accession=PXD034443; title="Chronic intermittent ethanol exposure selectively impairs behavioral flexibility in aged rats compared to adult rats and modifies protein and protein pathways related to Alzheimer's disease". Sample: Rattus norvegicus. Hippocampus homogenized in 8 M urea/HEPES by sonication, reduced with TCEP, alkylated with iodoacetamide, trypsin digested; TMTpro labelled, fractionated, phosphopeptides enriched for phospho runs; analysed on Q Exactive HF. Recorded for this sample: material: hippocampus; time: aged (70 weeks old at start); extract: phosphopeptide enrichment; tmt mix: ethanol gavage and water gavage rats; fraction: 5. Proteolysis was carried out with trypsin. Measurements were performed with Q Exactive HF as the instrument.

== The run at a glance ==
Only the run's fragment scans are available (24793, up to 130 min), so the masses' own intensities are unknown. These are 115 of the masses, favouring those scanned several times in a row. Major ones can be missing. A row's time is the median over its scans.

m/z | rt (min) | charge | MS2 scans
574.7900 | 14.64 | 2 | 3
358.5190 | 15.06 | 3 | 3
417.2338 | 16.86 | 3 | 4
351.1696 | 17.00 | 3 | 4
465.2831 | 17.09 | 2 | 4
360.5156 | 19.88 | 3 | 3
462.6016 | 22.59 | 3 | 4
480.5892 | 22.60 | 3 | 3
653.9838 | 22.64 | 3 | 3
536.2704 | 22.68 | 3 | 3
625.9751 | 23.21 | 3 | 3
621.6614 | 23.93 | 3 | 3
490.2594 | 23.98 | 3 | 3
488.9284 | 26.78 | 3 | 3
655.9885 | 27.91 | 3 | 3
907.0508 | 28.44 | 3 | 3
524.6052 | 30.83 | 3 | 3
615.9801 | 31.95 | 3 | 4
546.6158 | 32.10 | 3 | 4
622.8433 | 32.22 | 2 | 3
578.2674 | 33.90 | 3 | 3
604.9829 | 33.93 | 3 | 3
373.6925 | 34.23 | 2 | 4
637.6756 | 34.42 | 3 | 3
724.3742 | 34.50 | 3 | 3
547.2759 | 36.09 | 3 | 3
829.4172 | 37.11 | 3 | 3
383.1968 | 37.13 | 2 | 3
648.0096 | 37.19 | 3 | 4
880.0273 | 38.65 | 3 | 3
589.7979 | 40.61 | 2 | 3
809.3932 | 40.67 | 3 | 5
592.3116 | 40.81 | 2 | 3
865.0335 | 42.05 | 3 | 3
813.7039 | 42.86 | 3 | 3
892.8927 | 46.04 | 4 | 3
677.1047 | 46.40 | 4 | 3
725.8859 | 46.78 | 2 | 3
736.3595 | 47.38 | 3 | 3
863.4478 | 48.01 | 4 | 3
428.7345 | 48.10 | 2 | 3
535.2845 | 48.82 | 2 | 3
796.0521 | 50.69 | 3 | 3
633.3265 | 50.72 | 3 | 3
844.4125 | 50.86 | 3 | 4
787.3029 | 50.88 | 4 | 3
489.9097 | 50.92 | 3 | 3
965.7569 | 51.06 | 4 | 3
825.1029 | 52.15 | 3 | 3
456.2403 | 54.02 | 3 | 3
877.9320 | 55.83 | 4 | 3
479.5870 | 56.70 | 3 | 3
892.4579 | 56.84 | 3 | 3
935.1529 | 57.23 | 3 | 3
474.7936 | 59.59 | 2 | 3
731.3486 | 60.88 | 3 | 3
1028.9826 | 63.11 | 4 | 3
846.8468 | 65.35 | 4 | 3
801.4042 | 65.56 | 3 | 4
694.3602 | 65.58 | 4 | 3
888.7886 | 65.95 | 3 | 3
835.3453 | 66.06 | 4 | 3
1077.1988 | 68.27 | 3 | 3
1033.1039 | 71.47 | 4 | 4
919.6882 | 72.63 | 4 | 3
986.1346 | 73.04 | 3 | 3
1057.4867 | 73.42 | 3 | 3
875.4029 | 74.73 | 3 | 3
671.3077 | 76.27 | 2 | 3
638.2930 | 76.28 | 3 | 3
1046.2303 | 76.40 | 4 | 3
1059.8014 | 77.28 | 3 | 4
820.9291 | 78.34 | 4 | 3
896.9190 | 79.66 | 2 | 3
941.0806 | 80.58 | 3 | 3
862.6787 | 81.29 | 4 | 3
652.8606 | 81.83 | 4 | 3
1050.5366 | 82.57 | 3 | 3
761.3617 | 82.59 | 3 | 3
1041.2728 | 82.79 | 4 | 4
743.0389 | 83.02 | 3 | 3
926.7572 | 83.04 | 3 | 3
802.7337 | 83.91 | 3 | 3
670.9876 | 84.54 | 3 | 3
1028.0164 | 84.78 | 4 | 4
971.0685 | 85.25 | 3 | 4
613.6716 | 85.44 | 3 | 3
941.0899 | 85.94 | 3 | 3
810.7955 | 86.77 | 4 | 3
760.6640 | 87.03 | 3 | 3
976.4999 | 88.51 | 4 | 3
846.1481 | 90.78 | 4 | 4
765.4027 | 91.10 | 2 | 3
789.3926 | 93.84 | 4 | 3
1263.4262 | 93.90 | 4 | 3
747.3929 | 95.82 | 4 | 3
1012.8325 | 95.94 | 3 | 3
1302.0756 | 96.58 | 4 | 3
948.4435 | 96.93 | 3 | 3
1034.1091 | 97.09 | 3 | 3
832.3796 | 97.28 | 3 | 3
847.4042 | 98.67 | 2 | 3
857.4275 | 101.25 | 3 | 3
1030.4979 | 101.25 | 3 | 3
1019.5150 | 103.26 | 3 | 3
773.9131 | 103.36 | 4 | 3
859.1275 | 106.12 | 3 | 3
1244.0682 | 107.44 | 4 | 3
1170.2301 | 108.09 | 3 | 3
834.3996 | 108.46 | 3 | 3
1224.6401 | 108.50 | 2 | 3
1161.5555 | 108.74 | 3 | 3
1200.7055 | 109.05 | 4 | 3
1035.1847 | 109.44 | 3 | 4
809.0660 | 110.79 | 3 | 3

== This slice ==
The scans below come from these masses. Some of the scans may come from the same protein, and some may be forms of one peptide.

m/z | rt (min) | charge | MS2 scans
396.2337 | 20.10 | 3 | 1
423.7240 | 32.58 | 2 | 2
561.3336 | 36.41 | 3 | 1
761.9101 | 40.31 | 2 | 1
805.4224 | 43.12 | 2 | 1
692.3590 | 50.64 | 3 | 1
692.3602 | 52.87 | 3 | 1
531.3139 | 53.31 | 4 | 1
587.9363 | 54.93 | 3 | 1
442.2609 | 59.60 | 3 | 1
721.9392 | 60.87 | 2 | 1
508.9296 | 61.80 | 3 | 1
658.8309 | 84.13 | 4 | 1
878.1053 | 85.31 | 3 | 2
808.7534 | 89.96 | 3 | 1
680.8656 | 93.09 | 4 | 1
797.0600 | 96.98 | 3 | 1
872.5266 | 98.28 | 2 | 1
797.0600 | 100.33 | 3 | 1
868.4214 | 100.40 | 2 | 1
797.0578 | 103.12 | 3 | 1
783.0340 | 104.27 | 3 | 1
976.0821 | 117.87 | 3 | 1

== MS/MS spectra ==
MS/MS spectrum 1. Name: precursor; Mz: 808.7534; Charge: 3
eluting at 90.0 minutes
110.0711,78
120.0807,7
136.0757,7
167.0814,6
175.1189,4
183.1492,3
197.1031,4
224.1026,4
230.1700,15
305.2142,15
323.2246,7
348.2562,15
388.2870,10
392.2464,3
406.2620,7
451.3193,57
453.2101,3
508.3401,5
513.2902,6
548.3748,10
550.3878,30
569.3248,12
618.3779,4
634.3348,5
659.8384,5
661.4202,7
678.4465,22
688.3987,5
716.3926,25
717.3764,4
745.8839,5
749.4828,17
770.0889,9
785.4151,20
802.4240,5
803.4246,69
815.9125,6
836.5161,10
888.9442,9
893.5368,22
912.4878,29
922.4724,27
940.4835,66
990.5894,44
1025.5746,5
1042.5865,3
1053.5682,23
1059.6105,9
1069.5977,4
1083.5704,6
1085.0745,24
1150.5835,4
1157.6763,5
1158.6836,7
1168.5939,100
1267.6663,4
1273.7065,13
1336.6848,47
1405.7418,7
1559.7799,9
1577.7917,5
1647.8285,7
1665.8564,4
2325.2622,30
Sequences that fit:
1. [TMTpro]-TYFSHIDVS[Phospho]PGSAQVK[TMTpro] - 99%
What each peak is: 110.0711: H immonium | 120.0807: F immonium | 136.0757: Y immonium | 305.2142: tag ion | 406.2620: b1 | 451.3193: y1 | 453.2101: SHID internal | 550.3878: y2 | 569.3248: b2 | 634.3348: b8++ | 661.4202: y3-NH3 | 678.4465: y3 | 688.3987: a3 | 716.3926: b3 | 717.3764: b10-H3PO4++ | 745.8839: b11-H3PO4++ | 749.4828: y4 | 785.4151: b4-H2O | 803.4246: b4 | 836.5161: y5 | 888.9442: b14-H3PO4++ | 893.5368: y6 | 912.4878: a5 | 922.4724: b5-H2O | 940.4835: b5 | 990.5894: y7 | 1025.5746: a6 | 1053.5682: b6 | 1059.6105: y8-H3PO4 | 1150.5835: b7-H2O | 1158.6836: y9-H3PO4 | 1168.5939: b7 | 1267.6663: b8 | 1273.7065: y10-H3PO4 | 1336.6848: b9-H3PO4 | 1577.7917: b12-H3PO4

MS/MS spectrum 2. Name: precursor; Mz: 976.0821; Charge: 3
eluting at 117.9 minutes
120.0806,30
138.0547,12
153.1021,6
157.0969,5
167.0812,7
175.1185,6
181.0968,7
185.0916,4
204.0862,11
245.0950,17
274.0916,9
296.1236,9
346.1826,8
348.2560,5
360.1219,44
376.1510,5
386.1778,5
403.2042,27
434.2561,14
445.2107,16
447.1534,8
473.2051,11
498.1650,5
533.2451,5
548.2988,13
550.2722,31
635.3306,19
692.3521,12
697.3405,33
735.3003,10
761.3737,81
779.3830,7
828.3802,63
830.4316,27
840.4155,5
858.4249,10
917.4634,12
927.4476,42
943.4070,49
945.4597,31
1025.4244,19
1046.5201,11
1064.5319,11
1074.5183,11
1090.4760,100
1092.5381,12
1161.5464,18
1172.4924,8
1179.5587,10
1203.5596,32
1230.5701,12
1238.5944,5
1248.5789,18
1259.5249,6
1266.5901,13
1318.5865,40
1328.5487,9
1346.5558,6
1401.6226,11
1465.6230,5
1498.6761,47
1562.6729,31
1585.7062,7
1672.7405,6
Sequences that fit:
1. [TMTpro]-EGGSGS[Phospho]PSFSSPM[Oxidation]DIFDMFFGGGGR - 85%
2. [TMTpro]-EGGSGSPS[Phospho]FSSPM[Oxidation]DIFDMFFGGGGR - 15%
What each peak is for the first candidate: 120.0806: F immonium | 157.0969: PS-CO internal | 167.0812: PS-H2O internal | 175.1185: y1 | 185.0916: PS internal | 245.0950: PM[Oxidation] internal | 346.1826: y4 | 360.1219: PM[Oxidation]D internal | 376.1510: M[Oxidation]DI internal | 386.1778: y5-NH3 | 403.2042: y5 | 434.2561: b1 | 447.1534: SPM[Oxidation]D internal | 473.2051: PM[Oxidation]DI internal | 533.2451: y6-NH3 | 548.2988: b3 | 550.2722: y6 | 635.3306: b4 | 692.3521: b5 | 697.3405: y7 | 735.3003: PM[Oxidation]DIFD internal | 761.3737: b6-H3PO4 | 828.3802: y8 | 858.4249: b7-H3PO4 | 943.4070: y9 | 945.4597: b8-H3PO4 | 1025.4244: b8-H2O | 1090.4760: y10 | 1172.4924: b9-H2O | 1179.5587: b10-H3PO4 | 1203.5596: y11 | 1259.5249: b10-H2O | 1266.5901: b11-H3PO4 | 1318.5865: y12 | 1346.5558: b11-H2O | 1401.6226: y13-CH4SO | 1465.6230: y13 | 1498.6761: y14-CH4SO | 1562.6729: y14 | 1585.7062: y15-CH4SO | 1672.7405: y16-CH4SO

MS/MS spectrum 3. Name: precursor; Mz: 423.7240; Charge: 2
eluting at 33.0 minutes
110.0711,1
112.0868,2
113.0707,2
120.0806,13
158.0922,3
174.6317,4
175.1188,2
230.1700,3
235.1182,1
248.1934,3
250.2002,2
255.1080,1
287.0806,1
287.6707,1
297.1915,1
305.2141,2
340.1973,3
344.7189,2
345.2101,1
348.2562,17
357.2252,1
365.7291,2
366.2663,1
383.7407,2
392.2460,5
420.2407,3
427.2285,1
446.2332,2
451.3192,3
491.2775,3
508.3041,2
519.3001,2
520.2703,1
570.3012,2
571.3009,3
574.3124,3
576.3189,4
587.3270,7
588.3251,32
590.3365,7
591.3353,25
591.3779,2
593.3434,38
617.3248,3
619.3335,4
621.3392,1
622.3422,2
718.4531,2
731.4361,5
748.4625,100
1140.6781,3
Sequences that fit: unknown

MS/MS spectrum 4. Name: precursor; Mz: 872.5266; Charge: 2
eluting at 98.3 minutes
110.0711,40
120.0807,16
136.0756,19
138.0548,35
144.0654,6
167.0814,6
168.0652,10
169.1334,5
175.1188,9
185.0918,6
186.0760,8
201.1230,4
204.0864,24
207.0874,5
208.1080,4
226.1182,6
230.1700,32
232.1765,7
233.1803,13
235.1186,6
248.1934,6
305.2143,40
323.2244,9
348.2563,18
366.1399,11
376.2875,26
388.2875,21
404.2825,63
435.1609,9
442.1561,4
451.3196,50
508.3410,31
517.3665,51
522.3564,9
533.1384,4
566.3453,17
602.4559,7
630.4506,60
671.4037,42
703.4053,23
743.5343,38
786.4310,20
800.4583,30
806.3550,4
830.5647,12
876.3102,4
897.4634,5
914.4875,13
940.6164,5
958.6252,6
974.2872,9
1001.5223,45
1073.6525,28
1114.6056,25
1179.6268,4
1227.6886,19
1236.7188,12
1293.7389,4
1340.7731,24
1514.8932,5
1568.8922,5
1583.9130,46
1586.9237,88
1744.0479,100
Sequences that fit:
1. [TMTpro]-VLLLSQDYGK[TMTpro] - 99%
What each peak is: 136.0756: Y immonium | 201.1230: LS internal | 305.2143: tag ion | 376.2875: a1 | 404.2825: b1 | 451.3196: y1 | 508.3410: y2 | 517.3665: b2 | 602.4559: a3 | 630.4506: b3 | 671.4037: y3 | 743.5343: b4 | 786.4310: y4 | 830.5647: b5 | 897.4634: y5-NH3 | 914.4875: y5 | 940.6164: b6-H2O | 958.6252: b6 | 1001.5223: y6 | 1073.6525: b7 | 1114.6056: y7 | 1227.6886: y8 | 1236.7188: b8 | 1293.7389: b9 | 1340.7731: y9 | 1744.0479: precursor

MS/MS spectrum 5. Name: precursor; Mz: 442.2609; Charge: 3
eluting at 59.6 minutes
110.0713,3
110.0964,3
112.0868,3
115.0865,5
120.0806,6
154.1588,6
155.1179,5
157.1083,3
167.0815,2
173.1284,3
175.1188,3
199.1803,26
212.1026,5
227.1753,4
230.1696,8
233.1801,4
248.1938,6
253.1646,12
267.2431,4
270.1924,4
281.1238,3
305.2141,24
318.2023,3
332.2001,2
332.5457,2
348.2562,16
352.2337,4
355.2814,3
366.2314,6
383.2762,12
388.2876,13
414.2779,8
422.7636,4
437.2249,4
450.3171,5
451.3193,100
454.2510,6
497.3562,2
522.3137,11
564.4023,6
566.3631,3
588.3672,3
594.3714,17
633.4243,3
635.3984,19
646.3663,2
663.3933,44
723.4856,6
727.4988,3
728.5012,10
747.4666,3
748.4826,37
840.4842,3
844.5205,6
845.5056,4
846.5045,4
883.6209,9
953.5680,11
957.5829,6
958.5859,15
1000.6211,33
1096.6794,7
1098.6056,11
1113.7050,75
Sequences that fit: none found

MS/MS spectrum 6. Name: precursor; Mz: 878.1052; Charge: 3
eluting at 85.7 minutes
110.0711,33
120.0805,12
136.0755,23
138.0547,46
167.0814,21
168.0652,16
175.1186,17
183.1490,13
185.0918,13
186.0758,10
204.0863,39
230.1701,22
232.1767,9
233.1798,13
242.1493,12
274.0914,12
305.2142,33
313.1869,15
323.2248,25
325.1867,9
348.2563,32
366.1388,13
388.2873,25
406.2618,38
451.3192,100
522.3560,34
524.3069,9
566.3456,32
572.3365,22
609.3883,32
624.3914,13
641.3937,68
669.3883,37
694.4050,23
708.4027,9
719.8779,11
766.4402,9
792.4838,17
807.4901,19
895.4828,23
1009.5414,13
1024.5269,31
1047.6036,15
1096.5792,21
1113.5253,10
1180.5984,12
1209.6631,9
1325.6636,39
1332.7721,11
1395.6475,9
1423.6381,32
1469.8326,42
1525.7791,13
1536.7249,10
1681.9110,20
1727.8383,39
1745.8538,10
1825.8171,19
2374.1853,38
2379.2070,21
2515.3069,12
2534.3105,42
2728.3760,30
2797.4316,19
Sequences that fit:
1. [TMTpro]-SRSLS[Phospho]ESYELSSDLQDK[TMTpro] - 45%
2. [TMTpro]-SRSLSES[Phospho]YELSSDLQDK[TMTpro] - 30%
3. [TMTpro]-SRS[Phospho]LSESYELSSDLQDK[TMTpro] - 10%
What each peak is for the first candidate: 136.0755: Y immonium | 305.2142: tag ion | 451.3192: y1 | 566.3456: y2 | 694.4050: y3 | 719.8779: b10-H3PO4++ | 807.4901: y4 | 1009.5414: y6 | 1096.5792: y7 | 1113.5253: b7-H2O | 1209.6631: y8 | 1325.6636: b9-H3PO4 | 1395.6475: a9 | 1423.6381: b9 | 1525.7791: b11-H3PO4 | 1536.7249: b10 | 1727.8383: b13-H3PO4 | 1825.8171: b13

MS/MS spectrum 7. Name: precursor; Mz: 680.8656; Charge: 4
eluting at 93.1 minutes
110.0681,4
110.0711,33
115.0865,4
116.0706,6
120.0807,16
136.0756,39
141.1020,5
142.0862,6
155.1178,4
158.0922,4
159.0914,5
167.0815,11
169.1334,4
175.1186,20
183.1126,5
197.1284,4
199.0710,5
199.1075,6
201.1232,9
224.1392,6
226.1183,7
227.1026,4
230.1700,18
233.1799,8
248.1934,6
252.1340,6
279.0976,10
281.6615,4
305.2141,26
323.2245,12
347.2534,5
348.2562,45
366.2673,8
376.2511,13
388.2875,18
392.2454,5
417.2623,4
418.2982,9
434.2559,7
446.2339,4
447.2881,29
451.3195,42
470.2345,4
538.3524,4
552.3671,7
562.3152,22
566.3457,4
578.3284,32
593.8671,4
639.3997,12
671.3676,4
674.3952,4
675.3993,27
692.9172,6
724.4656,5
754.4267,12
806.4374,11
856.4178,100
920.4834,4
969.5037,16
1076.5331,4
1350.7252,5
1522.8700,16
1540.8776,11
Sequences that fit:
1. [TMTpro]-AAMYDIISS[Phospho]PTK[TMTpro]DSTK[TMTpro] - 80%
2. [TMTpro]-AAMYDIIS[Phospho]SPTK[TMTpro]DSTK[TMTpro] - 20%
What each peak is for the first candidate: 136.0756: Y immonium | 183.1126: IS-H2O internal | 199.1075: PT internal | 201.1232: IS internal | 279.0976: YD internal | 305.2141: tag ion | 348.2562: a1 | 376.2511: b1 | 447.2881: b2 | 451.3195: y1 | 552.3671: y2 | 578.3284: b3 | 593.8671: y5++ | 639.3997: y3 | 692.9172: y7++ | 754.4267: y4 | 856.4178: b5 | 969.5037: b6 | 1076.5331: b14-NH3++ | 1540.8776: y9-H3PO4

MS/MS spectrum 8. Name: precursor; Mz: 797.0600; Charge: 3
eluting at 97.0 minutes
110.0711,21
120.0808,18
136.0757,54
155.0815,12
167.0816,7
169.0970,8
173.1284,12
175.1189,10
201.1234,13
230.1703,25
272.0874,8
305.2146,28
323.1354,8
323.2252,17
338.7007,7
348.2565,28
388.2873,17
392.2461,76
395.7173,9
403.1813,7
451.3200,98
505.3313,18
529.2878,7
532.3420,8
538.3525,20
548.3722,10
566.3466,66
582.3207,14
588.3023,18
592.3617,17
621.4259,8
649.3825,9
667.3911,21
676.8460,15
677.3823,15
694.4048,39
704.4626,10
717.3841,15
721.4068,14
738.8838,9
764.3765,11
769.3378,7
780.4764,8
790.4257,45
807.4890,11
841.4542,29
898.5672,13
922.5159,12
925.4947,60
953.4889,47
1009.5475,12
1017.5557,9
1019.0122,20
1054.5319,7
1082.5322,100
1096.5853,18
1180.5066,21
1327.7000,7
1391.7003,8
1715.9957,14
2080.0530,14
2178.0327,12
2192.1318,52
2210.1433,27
Sequences that fit:
1. [TMTpro]-SLSES[Phospho]YELSSDLQDK[TMTpro] - 99%
What each peak is: 136.0757: Y immonium | 173.1284: LS-CO internal | 201.1234: LS internal | 305.2146: tag ion | 338.7007: y3-H2O++ | 392.2461: b1 | 403.1813: LSSD internal | 451.3200: y1 | 505.3313: b2 | 566.3466: y2 | 592.3617: b3 | 677.3823: y3-NH3 | 694.4048: y3 | 721.4068: b4 | 790.4257: b5-H3PO4 | 807.4890: y4 | 922.5159: y5 | 953.4889: b6-H3PO4 | 1009.5475: y6 | 1082.5322: b7-H3PO4 | 1096.5853: y7 | 1180.5066: b7

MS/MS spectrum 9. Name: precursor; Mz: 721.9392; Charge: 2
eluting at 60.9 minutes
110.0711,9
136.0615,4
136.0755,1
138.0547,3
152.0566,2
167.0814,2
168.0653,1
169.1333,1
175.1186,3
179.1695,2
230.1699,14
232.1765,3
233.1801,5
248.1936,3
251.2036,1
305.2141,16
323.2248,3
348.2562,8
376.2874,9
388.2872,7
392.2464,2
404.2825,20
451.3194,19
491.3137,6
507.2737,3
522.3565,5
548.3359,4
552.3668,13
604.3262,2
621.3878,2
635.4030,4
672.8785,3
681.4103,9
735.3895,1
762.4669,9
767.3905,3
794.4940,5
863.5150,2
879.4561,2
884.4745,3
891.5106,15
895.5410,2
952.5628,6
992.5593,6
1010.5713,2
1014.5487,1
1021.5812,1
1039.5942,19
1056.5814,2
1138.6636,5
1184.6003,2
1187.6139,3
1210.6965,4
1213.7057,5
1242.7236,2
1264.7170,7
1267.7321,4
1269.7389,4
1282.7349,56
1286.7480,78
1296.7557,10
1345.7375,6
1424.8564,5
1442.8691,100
Sequences that fit:
1. [TMTpro]-VSGTLETK[TMTpro] - 99%
What each peak is: 305.2141: tag ion | 376.2874: a1 | 404.2825: b1 | 451.3194: y1 | 491.3137: b2 | 548.3359: b3 | 552.3668: y2 | 681.4103: y3 | 762.4669: b5 | 794.4940: y4 | 863.5150: a6 | 891.5106: b6 | 895.5410: y5 | 952.5628: y6 | 992.5593: b7 | 1021.5812: y7-H2O | 1039.5942: y7 | 1442.8691: precursor

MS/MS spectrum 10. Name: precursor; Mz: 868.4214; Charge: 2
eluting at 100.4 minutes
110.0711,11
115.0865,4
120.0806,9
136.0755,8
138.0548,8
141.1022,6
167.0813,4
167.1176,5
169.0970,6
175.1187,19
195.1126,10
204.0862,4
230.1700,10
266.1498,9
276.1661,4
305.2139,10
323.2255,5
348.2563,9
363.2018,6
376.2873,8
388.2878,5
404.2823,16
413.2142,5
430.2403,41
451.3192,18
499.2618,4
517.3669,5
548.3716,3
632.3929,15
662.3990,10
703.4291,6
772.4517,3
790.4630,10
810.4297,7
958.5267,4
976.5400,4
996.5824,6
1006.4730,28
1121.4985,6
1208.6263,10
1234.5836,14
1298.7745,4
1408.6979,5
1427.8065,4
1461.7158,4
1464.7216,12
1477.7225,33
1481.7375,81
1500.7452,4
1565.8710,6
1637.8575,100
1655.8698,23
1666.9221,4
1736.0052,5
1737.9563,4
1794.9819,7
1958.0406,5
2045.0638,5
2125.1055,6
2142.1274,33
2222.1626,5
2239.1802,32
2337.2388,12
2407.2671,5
Sequences that fit:
1. [TMTpro]-VLDASWYS[Phospho]PGTR - 99%
What each peak is: 136.0755: Y immonium | 175.1187: y1 | 276.1661: y2 | 305.2139: tag ion | 376.2873: a1 | 404.2823: b1 | 413.2142: y4-NH3 | 430.2403: y4 | 499.2618: y5-H3PO4 | 517.3669: b2 | 632.3929: b3 | 703.4291: b4 | 772.4517: b5-H2O | 790.4630: b5 | 958.5267: b6-H2O | 976.5400: b6 | 1006.4730: y9-H3PO4 | 1121.4985: y10-H3PO4 | 1208.6263: b8-H3PO4 | 1234.5836: y11-H3PO4

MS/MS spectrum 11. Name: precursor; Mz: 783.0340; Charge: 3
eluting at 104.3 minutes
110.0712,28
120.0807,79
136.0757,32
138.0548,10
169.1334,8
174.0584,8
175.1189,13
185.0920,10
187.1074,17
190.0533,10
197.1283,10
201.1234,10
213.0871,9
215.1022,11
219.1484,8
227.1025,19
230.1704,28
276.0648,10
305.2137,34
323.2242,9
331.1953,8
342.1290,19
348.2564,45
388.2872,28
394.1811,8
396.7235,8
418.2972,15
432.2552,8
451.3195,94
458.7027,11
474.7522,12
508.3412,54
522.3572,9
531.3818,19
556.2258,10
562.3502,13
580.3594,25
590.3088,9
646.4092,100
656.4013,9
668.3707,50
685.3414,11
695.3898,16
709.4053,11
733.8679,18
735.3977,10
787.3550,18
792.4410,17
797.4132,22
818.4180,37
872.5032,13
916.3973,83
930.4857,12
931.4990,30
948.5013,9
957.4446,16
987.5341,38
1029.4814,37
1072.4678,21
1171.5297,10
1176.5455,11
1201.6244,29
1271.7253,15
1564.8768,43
Sequences that fit:
1. [TMTpro]-SS[Phospho]EVEIFVDC[Carbamidomethyl]EC[Carbamidomethyl]GK[TMTpro] - 80%
2. [TMTpro]-S[Phospho]SEVEIFVDC[Carbamidomethyl]EC[Carbamidomethyl]GK[TMTpro] - 20%
What each peak is for the first candidate: 120.0807: F immonium | 305.2137: tag ion | 451.3195: y1 | 508.3412: y2 | 590.3088: b3-H3PO4 | 668.3707: y3 | 787.3550: b4 | 797.4132: y4 | 818.4180: b5-H3PO4 | 916.3973: b5 | 931.4990: b6-H3PO4 | 957.4446: y5 | 1029.4814: b6 | 1072.4678: y6 | 1171.5297: y7 | 1176.5455: b7

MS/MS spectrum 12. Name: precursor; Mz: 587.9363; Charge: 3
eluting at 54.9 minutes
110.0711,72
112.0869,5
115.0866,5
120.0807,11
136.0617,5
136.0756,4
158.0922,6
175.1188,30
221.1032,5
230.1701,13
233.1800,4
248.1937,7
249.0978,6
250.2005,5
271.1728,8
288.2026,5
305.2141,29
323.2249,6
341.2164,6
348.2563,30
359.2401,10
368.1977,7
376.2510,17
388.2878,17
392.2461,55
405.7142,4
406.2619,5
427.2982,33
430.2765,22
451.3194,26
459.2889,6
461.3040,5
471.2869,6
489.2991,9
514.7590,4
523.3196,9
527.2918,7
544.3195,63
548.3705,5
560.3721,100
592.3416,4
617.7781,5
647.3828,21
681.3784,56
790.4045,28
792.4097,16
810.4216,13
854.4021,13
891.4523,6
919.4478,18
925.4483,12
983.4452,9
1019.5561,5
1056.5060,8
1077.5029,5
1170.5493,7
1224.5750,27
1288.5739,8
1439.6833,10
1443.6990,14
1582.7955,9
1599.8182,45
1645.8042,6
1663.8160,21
Sequences that fit:
1. [TMTpro]-AFS[Phospho]M[Oxidation]DEHNAALR - 99%
What each peak is: 110.0711: H immonium | 112.0869: R-NH3 immonium | 120.0807: F immonium | 158.0922: y1-NH3 | 175.1188: y1 | 271.1728: y2-NH3 | 288.2026: y2 | 305.2141: tag ion | 348.2563: a1 | 359.2401: y3 | 376.2510: b1 | 405.7142: y7++ | 430.2765: y4 | 523.3196: b2 | 527.2918: y5-NH3 | 544.3195: y5 | 592.3416: b3-H3PO4 | 617.7781: b8-H3PO4++ | 681.3784: y6 | 792.4097: y7-H2O | 810.4216: y7 | 854.4021: b5-H3PO4 | 925.4483: y8 | 983.4452: b6-H3PO4 | 1288.5739: y11-H3PO4

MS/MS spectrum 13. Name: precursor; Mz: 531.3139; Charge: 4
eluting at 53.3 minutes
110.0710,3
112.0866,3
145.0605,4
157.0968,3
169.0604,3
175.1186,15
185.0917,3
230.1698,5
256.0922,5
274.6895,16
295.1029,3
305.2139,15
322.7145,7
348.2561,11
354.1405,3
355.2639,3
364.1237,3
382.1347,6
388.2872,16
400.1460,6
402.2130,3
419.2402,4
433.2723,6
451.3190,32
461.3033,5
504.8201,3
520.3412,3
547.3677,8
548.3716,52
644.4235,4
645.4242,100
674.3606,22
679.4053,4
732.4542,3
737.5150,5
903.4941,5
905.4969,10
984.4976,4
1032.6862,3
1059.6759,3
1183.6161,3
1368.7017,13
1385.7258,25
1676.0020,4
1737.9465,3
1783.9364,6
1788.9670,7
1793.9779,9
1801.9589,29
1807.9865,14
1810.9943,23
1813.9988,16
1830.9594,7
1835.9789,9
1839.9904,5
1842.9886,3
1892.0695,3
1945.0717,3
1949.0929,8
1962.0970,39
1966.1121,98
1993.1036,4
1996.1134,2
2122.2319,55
Sequences that fit:
1. [TMTpro]-K[TMTpro]PSSLGNRPSAPFR - 90%
What each peak is: 112.0866: R-NH3 immonium | 175.1186: y1 | 305.2139: tag ion | 402.2130: y3-NH3 | 419.2402: y3 | 461.3033: b3++ | 504.8201: b4++ | 674.3606: y6 | 737.5150: b1 | 984.4976: y9-NH3 | 1368.7017: y13-NH3 | 1385.7258: y13 | 2122.2319: precursor

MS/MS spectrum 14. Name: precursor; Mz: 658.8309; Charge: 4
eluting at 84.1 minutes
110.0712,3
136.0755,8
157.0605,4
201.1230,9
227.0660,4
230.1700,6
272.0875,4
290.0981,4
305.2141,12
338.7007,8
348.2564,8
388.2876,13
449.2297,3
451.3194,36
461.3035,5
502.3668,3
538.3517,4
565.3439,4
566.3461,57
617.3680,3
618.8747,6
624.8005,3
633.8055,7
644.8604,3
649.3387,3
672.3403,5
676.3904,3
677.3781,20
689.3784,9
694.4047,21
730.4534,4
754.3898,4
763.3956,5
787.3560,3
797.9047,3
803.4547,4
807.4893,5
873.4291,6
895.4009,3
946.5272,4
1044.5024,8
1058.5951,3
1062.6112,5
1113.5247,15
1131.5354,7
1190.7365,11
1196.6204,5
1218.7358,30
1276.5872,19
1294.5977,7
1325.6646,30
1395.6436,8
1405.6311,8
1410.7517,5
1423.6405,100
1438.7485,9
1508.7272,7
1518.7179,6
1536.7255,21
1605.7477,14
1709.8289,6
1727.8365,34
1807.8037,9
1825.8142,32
Sequences that fit:
1. [TMTpro]-SRSLS[Phospho]ESYELSSDLQDK[TMTpro] - 50%
2. [TMTpro]-SRS[Phospho]LSESYELSSDLQDK[TMTpro] - 45%
What each peak is for the first candidate: 136.0755: Y immonium | 201.1230: SL internal | 272.0875: SSD-H2O internal | 290.0981: SSD internal | 305.2141: tag ion | 338.7007: y3-H2O++ | 449.2297: b5-H2O++ | 451.3194: y1 | 566.3461: y2 | 617.3680: b3-H2O | 676.3904: y3-H2O | 677.3781: y3-NH3 | 694.4047: y3 | 730.4534: b4-H2O | 763.3956: b11-H3PO4++ | 807.4893: y4 | 946.5272: b6-H3PO4 | 1044.5024: b6 | 1113.5247: b7-H2O | 1131.5354: b7 | 1196.6204: b8-H3PO4 | 1276.5872: b8-H2O | 1294.5977: b8 | 1325.6646: b9-H3PO4 | 1395.6436: a9 | 1405.6311: b9-H2O | 1423.6405: b9 | 1438.7485: b10-H3PO4 | 1508.7272: a10 | 1518.7179: b10-H2O | 1536.7255: b10 | 1605.7477: b11-H2O | 1727.8365: b13-H3PO4 | 1807.8037: b13-H2O | 1825.8142: b13

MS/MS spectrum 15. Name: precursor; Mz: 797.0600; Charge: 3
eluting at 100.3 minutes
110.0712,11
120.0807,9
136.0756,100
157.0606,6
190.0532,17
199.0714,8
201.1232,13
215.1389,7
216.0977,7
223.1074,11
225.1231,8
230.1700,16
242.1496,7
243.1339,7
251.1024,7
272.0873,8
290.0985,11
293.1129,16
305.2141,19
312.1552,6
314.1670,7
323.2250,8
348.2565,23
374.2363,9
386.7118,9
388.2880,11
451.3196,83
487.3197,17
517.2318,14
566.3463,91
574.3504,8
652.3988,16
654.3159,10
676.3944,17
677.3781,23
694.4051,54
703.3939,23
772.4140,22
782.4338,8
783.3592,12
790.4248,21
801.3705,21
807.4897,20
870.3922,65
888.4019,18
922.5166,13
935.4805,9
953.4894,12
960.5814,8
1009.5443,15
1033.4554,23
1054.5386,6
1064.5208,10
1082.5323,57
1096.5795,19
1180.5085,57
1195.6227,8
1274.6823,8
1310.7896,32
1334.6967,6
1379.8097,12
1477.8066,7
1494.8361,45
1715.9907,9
The same precursor as scan 8, but 3 min later. A modification may sit on another residue here, which would move the fragments between the two sites. Recurring here: that scan's b7, y1, y2, y3, y4, y5, y6 and y7.
Sequences that fit:
1. [TMTpro]-S[Phospho]LSESYELSSDLQDK[TMTpro] - 98%
What each peak is: 136.0756: Y immonium | 201.1232: LS internal | 215.1389: EL-CO internal | 223.1074: SY-CO internal | 225.1231: EL-H2O internal | 242.1496: LQ internal | 243.1339: EL internal | 251.1024: SY internal | 272.0873: SSD-H2O internal | 290.0985: SSD internal | 293.1129: YE internal | 305.2141: tag ion | 451.3196: y1 | 487.3197: b2-H3PO4 | 566.3463: y2 | 574.3504: b3-H3PO4 | 654.3159: b3-H2O | 676.3944: y3-H2O | 677.3781: y3-NH3 | 694.4051: y3 | 703.3939: b4-H3PO4 | 783.3592: b4-H2O | 790.4248: b5-H3PO4 | 801.3705: b4 | 807.4897: y4 | 870.3922: b5-H2O | 888.4019: b5 | 922.5166: y5 | 953.4894: b6-H3PO4 | 1009.5443: y6 | 1033.4554: b6-H2O | 1082.5323: b7-H3PO4 | 1096.5795: y7 | 1180.5085: b7 | 1195.6227: b8-H3PO4

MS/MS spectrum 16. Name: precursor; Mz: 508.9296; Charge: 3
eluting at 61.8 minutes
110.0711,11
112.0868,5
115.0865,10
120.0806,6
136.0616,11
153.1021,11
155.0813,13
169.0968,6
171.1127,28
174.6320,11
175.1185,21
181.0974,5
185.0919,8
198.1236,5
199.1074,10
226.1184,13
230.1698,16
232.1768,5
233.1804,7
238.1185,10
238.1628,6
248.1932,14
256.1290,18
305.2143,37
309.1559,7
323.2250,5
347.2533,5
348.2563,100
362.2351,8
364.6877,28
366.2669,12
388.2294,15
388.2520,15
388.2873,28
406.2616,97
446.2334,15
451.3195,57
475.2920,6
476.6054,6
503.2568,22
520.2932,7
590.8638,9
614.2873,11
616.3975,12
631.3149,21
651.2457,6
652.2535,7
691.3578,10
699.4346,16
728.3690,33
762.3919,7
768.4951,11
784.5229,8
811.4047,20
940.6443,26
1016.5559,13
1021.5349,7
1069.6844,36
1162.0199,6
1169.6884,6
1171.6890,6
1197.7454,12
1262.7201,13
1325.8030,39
Sequences that fit:
1. [TMTpro]-TPIT[Phospho]PQDVNR - 99%
What each peak is: 112.0868: R-NH3 immonium | 175.1185: y1 | 305.2143: tag ion | 364.6877: y6++ | 388.2294: y3 | 406.2616: b1 | 503.2568: y4 | 614.2873: y5-NH3 | 616.3975: b3 | 631.3149: y5 | 699.4346: b4-H3PO4 | 728.3690: y6 | 811.4047: y7-H3PO4 | 1021.5349: y9-H3PO4

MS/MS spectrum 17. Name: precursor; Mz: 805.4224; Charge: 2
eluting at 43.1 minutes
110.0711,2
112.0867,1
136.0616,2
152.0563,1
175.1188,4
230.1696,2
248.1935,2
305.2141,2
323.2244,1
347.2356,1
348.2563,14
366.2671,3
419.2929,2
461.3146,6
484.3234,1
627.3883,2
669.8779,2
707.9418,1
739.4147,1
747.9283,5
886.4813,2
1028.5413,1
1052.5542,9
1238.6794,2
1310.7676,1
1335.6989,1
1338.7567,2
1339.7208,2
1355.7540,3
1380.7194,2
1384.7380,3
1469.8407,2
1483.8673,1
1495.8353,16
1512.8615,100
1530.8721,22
Sequences that fit:
1. [TMTpro]-RPS[Phospho]EGSQPLVR - 80%
2. [TMTpro]-RPSEGS[Phospho]QPLVR - 10%
What each peak is for the first candidate: 112.0867: R-NH3 immonium | 175.1188: y1 | 305.2141: tag ion | 461.3146: b1 | 484.3234: y4 | 627.3883: b3-H3PO4 | 739.4147: y7-NH3 | 1028.5413: b7-H3PO4 | 1238.6794: b9-H3PO4

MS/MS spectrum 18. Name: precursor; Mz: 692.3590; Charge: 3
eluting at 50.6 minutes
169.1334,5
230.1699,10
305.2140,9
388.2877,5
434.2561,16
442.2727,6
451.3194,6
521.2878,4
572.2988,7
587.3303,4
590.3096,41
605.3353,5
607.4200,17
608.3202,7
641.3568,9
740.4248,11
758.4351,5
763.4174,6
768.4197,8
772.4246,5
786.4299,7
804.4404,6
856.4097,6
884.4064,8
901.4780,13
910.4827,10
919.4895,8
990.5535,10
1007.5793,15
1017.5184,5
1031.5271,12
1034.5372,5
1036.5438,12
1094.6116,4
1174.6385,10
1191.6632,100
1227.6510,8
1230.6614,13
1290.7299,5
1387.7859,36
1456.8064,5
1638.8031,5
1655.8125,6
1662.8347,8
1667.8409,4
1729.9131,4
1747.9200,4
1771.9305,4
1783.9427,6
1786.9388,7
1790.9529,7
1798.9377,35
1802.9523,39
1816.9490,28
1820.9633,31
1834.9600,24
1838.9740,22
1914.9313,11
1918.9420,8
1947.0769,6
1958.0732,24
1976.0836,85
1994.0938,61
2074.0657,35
Sequences that fit:
1. [TMTpro]-ESS[Phospho]PVPSPTSDRK[TMTpro] - 98%
What each peak is: 305.2140: tag ion | 434.2561: b1 | 451.3194: y1 | 521.2878: b2 | 587.3303: y8-H2O++ | 590.3096: b3-H3PO4 | 607.4200: y2 | 772.4246: y12-H3PO4++ | 786.4299: b5-H3PO4 | 856.4097: a5 | 884.4064: b5 | 990.5535: y6-NH3 | 1007.5793: y6 | 1094.6116: y7 | 1174.6385: y8-NH3 | 1191.6632: y8 | 1290.7299: y9 | 1387.7859: y10 | 1456.8064: y11-H3PO4

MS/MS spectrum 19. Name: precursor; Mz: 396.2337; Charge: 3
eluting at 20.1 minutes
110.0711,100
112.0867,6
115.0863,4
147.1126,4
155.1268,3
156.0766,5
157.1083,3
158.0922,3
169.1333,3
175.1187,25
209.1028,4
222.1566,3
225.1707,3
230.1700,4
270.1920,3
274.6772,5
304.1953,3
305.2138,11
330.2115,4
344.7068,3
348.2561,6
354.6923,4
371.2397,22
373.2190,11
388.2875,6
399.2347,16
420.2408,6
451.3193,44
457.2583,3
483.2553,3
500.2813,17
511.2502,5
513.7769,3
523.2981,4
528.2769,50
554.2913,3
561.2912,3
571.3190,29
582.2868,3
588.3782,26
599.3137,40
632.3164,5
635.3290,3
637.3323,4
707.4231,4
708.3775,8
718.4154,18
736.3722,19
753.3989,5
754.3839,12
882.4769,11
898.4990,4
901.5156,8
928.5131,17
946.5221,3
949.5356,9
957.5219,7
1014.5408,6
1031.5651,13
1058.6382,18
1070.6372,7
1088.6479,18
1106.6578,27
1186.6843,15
Sequences that fit:
1. RLEEAHK[TMTpro] - 98%
What each peak is: 110.0711: H immonium | 112.0867: R-NH3 immonium | 209.1028: AH internal | 270.1920: b2 | 305.2138: tag ion | 330.2115: y3++ | 371.2397: a3 | 399.2347: b3 | 451.3193: y1 | 500.2813: a4 | 511.2502: b4-NH3 | 528.2769: b4 | 571.3190: a5 | 582.2868: b5-NH3 | 588.3782: y2 | 599.3137: b5 | 708.3775: a6 | 736.3722: b6 | 1186.6843: precursor

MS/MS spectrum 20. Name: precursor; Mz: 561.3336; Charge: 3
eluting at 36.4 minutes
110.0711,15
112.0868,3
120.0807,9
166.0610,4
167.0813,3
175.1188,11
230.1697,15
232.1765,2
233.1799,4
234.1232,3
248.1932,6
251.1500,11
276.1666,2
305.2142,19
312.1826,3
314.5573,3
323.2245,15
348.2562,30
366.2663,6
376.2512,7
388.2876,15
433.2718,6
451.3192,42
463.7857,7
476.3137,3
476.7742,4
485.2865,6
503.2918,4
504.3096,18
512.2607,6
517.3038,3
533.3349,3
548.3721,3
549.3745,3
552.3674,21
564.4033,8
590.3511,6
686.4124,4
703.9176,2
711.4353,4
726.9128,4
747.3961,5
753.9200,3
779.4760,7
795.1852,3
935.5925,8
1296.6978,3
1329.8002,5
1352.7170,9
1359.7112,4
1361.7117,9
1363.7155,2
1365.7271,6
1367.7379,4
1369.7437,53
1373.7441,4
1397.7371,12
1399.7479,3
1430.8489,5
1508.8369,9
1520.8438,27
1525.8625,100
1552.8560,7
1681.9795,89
Sequences that fit:
1. [TMTpro]-AQQDK[TMTpro]LNTR - 90%
What each peak is: 112.0868: R-NH3 immonium | 175.1188: y1 | 276.1666: y2 | 305.2142: tag ion | 348.2562: a1 | 376.2512: b1 | 476.3137: a2 | 485.2865: y4-H2O | 503.2918: y4 | 504.3096: b2 | 517.3038: y6-NH3++ | 590.3511: b5++ | 703.9176: b7++ | 747.3961: b4 | 935.5925: y5 | 1681.9795: precursor

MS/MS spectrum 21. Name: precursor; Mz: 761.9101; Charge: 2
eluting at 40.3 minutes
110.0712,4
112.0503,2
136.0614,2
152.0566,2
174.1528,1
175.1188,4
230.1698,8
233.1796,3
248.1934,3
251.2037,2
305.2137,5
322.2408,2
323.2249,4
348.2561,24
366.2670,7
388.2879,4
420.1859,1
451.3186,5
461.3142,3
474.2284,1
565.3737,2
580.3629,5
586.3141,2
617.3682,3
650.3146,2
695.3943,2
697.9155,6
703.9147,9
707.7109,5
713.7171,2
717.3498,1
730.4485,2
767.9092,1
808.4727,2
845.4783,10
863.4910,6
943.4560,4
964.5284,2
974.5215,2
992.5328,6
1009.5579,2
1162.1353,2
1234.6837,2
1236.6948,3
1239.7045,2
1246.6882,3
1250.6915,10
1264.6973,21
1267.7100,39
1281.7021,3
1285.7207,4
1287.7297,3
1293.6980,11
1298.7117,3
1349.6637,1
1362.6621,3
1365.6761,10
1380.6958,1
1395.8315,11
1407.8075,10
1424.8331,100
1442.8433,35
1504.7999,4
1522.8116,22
Sequences that fit:
1. [TMTpro]-RS[Phospho]SLDEK[TMTpro] - 55%
2. [TMTpro]-RSS[Phospho]LDEK[TMTpro] - 35%
What each peak is for the first candidate: 305.2137: tag ion | 451.3186: y1 | 461.3142: b1 | 580.3629: y2 | 617.3682: b3-H3PO4 | 695.3943: y3 | 730.4485: b4-H3PO4 | 808.4727: y4 | 845.4783: b5-H3PO4 | 943.4560: b5 | 964.5284: y6-H3PO4 | 974.5215: b6-H3PO4 | 1522.8116: precursor

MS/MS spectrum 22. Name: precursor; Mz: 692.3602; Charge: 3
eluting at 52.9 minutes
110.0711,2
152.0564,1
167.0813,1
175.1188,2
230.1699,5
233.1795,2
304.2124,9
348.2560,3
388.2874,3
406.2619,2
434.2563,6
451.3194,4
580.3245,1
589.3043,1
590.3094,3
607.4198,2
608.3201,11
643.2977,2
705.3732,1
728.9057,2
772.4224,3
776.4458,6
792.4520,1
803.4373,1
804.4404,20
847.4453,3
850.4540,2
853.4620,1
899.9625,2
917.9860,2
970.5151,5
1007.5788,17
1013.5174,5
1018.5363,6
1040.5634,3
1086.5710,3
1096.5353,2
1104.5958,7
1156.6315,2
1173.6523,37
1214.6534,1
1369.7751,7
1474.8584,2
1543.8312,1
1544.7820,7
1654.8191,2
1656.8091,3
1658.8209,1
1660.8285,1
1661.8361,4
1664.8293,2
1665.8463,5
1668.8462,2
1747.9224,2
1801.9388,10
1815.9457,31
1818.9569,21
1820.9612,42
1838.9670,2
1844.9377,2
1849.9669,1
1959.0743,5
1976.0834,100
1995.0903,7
The same precursor as scan 18, but 2 min later. A modification may sit on another residue here, which would move the fragments between the two sites. Shared peaks include scan 18's b1, y1, y2 and y6.
Sequences that fit:
1. [TMTpro]-ESSPVPS[Phospho]PTSDRK[TMTpro] - 99%
What each peak is: 304.2124: y2++ | 406.2619: a1 | 434.2563: b1 | 451.3194: y1 | 580.3245: a3 | 590.3094: b3-H2O | 607.4198: y2 | 608.3201: b3 | 705.3732: b4 | 728.9057: y11-H3PO4++ | 772.4224: y12-H3PO4++ | 776.4458: a5 | 792.4520: y4-NH3 | 804.4404: b5 | 970.5151: b7-H3PO4 | 1007.5788: y6 | 1173.6523: y8-H3PO4 | 1369.7751: y10-H3PO4 | 1543.8312: y12-H3PO4

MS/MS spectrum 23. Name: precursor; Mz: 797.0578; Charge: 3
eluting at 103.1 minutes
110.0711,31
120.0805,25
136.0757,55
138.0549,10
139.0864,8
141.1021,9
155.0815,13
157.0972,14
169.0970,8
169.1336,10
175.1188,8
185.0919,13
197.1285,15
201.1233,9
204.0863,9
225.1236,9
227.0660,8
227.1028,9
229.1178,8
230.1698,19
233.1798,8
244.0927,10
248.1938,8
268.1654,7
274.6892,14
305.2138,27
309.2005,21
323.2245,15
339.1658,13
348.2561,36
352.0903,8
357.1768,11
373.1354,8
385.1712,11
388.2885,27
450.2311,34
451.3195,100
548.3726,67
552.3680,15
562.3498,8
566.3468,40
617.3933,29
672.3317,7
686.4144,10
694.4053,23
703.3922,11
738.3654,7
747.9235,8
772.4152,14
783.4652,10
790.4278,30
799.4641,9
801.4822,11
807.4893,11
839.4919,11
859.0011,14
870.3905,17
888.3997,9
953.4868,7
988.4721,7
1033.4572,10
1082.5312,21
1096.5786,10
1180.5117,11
Same precursor as scan 8, but 6 min later. A modification may sit on another residue here, which would move the fragments between the two sites. Recurring here: scan 8's b7, y1, y2, y3, y4 and y7.
Sequences that fit:
1. [TMTpro]-SLS[Phospho]ESYELSSDLQDK[TMTpro] - 80%
2. [TMTpro]-S[Phospho]LSESYELSSDLQDK[TMTpro] - 15%
What each peak is for the first candidate: 136.0757: Y immonium | 305.2138: tag ion | 357.1768: DLQ internal | 451.3195: y1 | 566.3468: y2 | 672.3317: b3 | 694.4053: y3 | 703.3922: b4-H3PO4 | 790.4278: b5-H3PO4 | 807.4893: y4 | 870.3905: b5-H2O | 888.3997: b5 | 953.4868: b6-H3PO4 | 1033.4572: b6-H2O | 1082.5312: b7-H3PO4 | 1096.5786: y7 | 1180.5117: b7

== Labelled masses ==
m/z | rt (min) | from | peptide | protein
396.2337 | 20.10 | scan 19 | RLEEAHK[TMTpro] | Sptbn1
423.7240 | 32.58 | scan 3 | unknown | -
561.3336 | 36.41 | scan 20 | [TMTpro]-AQQDK[TMTpro]LNTR | Sptbn1
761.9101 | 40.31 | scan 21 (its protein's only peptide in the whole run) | [TMTpro]-RS[Phospho]SLDEK[TMTpro] (site uncertain) | Arglu1 (rests on one peptide)
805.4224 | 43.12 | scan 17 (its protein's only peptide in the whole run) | [TMTpro]-RPS[Phospho]EGSQPLVR (site uncertain) | Camsap1 (rests on one peptide)
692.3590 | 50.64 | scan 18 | [TMTpro]-ESS[Phospho]PVPSPTSDRK[TMTpro] | Sptbn1
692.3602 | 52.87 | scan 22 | [TMTpro]-ESSPVPS[Phospho]PTSDRK[TMTpro] | Sptbn1
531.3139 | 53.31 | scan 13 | [TMTpro]-K[TMTpro]PSSLGNRPSAPFR | Gprc5b
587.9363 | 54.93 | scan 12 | [TMTpro]-AFS[Phospho]M[Oxidation]DEHNAALR | Gprc5b
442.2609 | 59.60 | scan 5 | unknown | -
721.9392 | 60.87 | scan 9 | [TMTpro]-VSGTLETK[TMTpro] | Vdac2
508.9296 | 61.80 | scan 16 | [TMTpro]-TPIT[Phospho]PQDVNR | Nipbl
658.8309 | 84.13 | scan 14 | [TMTpro]-SRSLS[Phospho]ESYELSSDLQDK[TMTpro] (site uncertain) | Iqsec1
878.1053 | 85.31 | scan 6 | [TMTpro]-SRSLS[Phospho]ESYELSSDLQDK[TMTpro] (site uncertain) | Iqsec1
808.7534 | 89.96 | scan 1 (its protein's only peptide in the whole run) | [TMTpro]-TYFSHIDVS[Phospho]PGSAQVK[TMTpro] | Hba1 (or a close relative) (rests on one peptide)
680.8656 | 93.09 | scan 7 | [TMTpro]-AAMYDIISS[Phospho]PTK[TMTpro]DSTK[TMTpro] (site uncertain) | Nipbl
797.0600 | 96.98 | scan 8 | [TMTpro]-SLSES[Phospho]YELSSDLQDK[TMTpro] | Iqsec1
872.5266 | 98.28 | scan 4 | [TMTpro]-VLLLSQDYGK[TMTpro] | Sptbn1
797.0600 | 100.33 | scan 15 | [TMTpro]-S[Phospho]LSESYELSSDLQDK[TMTpro] | Iqsec1
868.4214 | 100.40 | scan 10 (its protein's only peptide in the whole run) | [TMTpro]-VLDASWYS[Phospho]PGTR | Tst (rests on one peptide)
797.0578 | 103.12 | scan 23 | [TMTpro]-SLS[Phospho]ESYELSSDLQDK[TMTpro] (site uncertain) | Iqsec1
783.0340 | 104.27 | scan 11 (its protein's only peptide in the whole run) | [TMTpro]-SS[Phospho]EVEIFVDC[Carbamidomethyl]EC[Carbamidomethyl]GK[TMTpro] (site uncertain) | Tph2 (rests on one peptide)
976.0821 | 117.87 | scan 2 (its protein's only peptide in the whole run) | [TMTpro]-EGGSGS[Phospho]PSFSSPM[Oxidation]DIFDMFFGGGGR (site uncertain) | Dnaja4 (rests on one peptide)

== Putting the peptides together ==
- Scans 4, 18, 19, 20 and 22: 4 peptides of Spectrin beta chain (Sptbn1, A6JQC5). These scans cover residues 549-558, 928-936, 1587-1593 and 2162-2174 of its 2363 residues.
- Scans 6, 8, 14, 15 and 23: 2 peptides of IQ motif and SEC7 domain-containing protein 1 (Iqsec1, A0A0G2JUG7). These scans cover residues 103-119 of its 962 residues.
- Scans 7 and 16: 2 peptides of Nipped-B protein (Nipbl, A0A0G2K0J4). These scans cover residues 342-357 and 403-412 of its 2798 residues.
- Scans 12 and 13: 2 peptides of Gprc5b protein (Gprc5b, B2RZ13). These scans cover residues 371-382 and 402-415 of its 446 residues.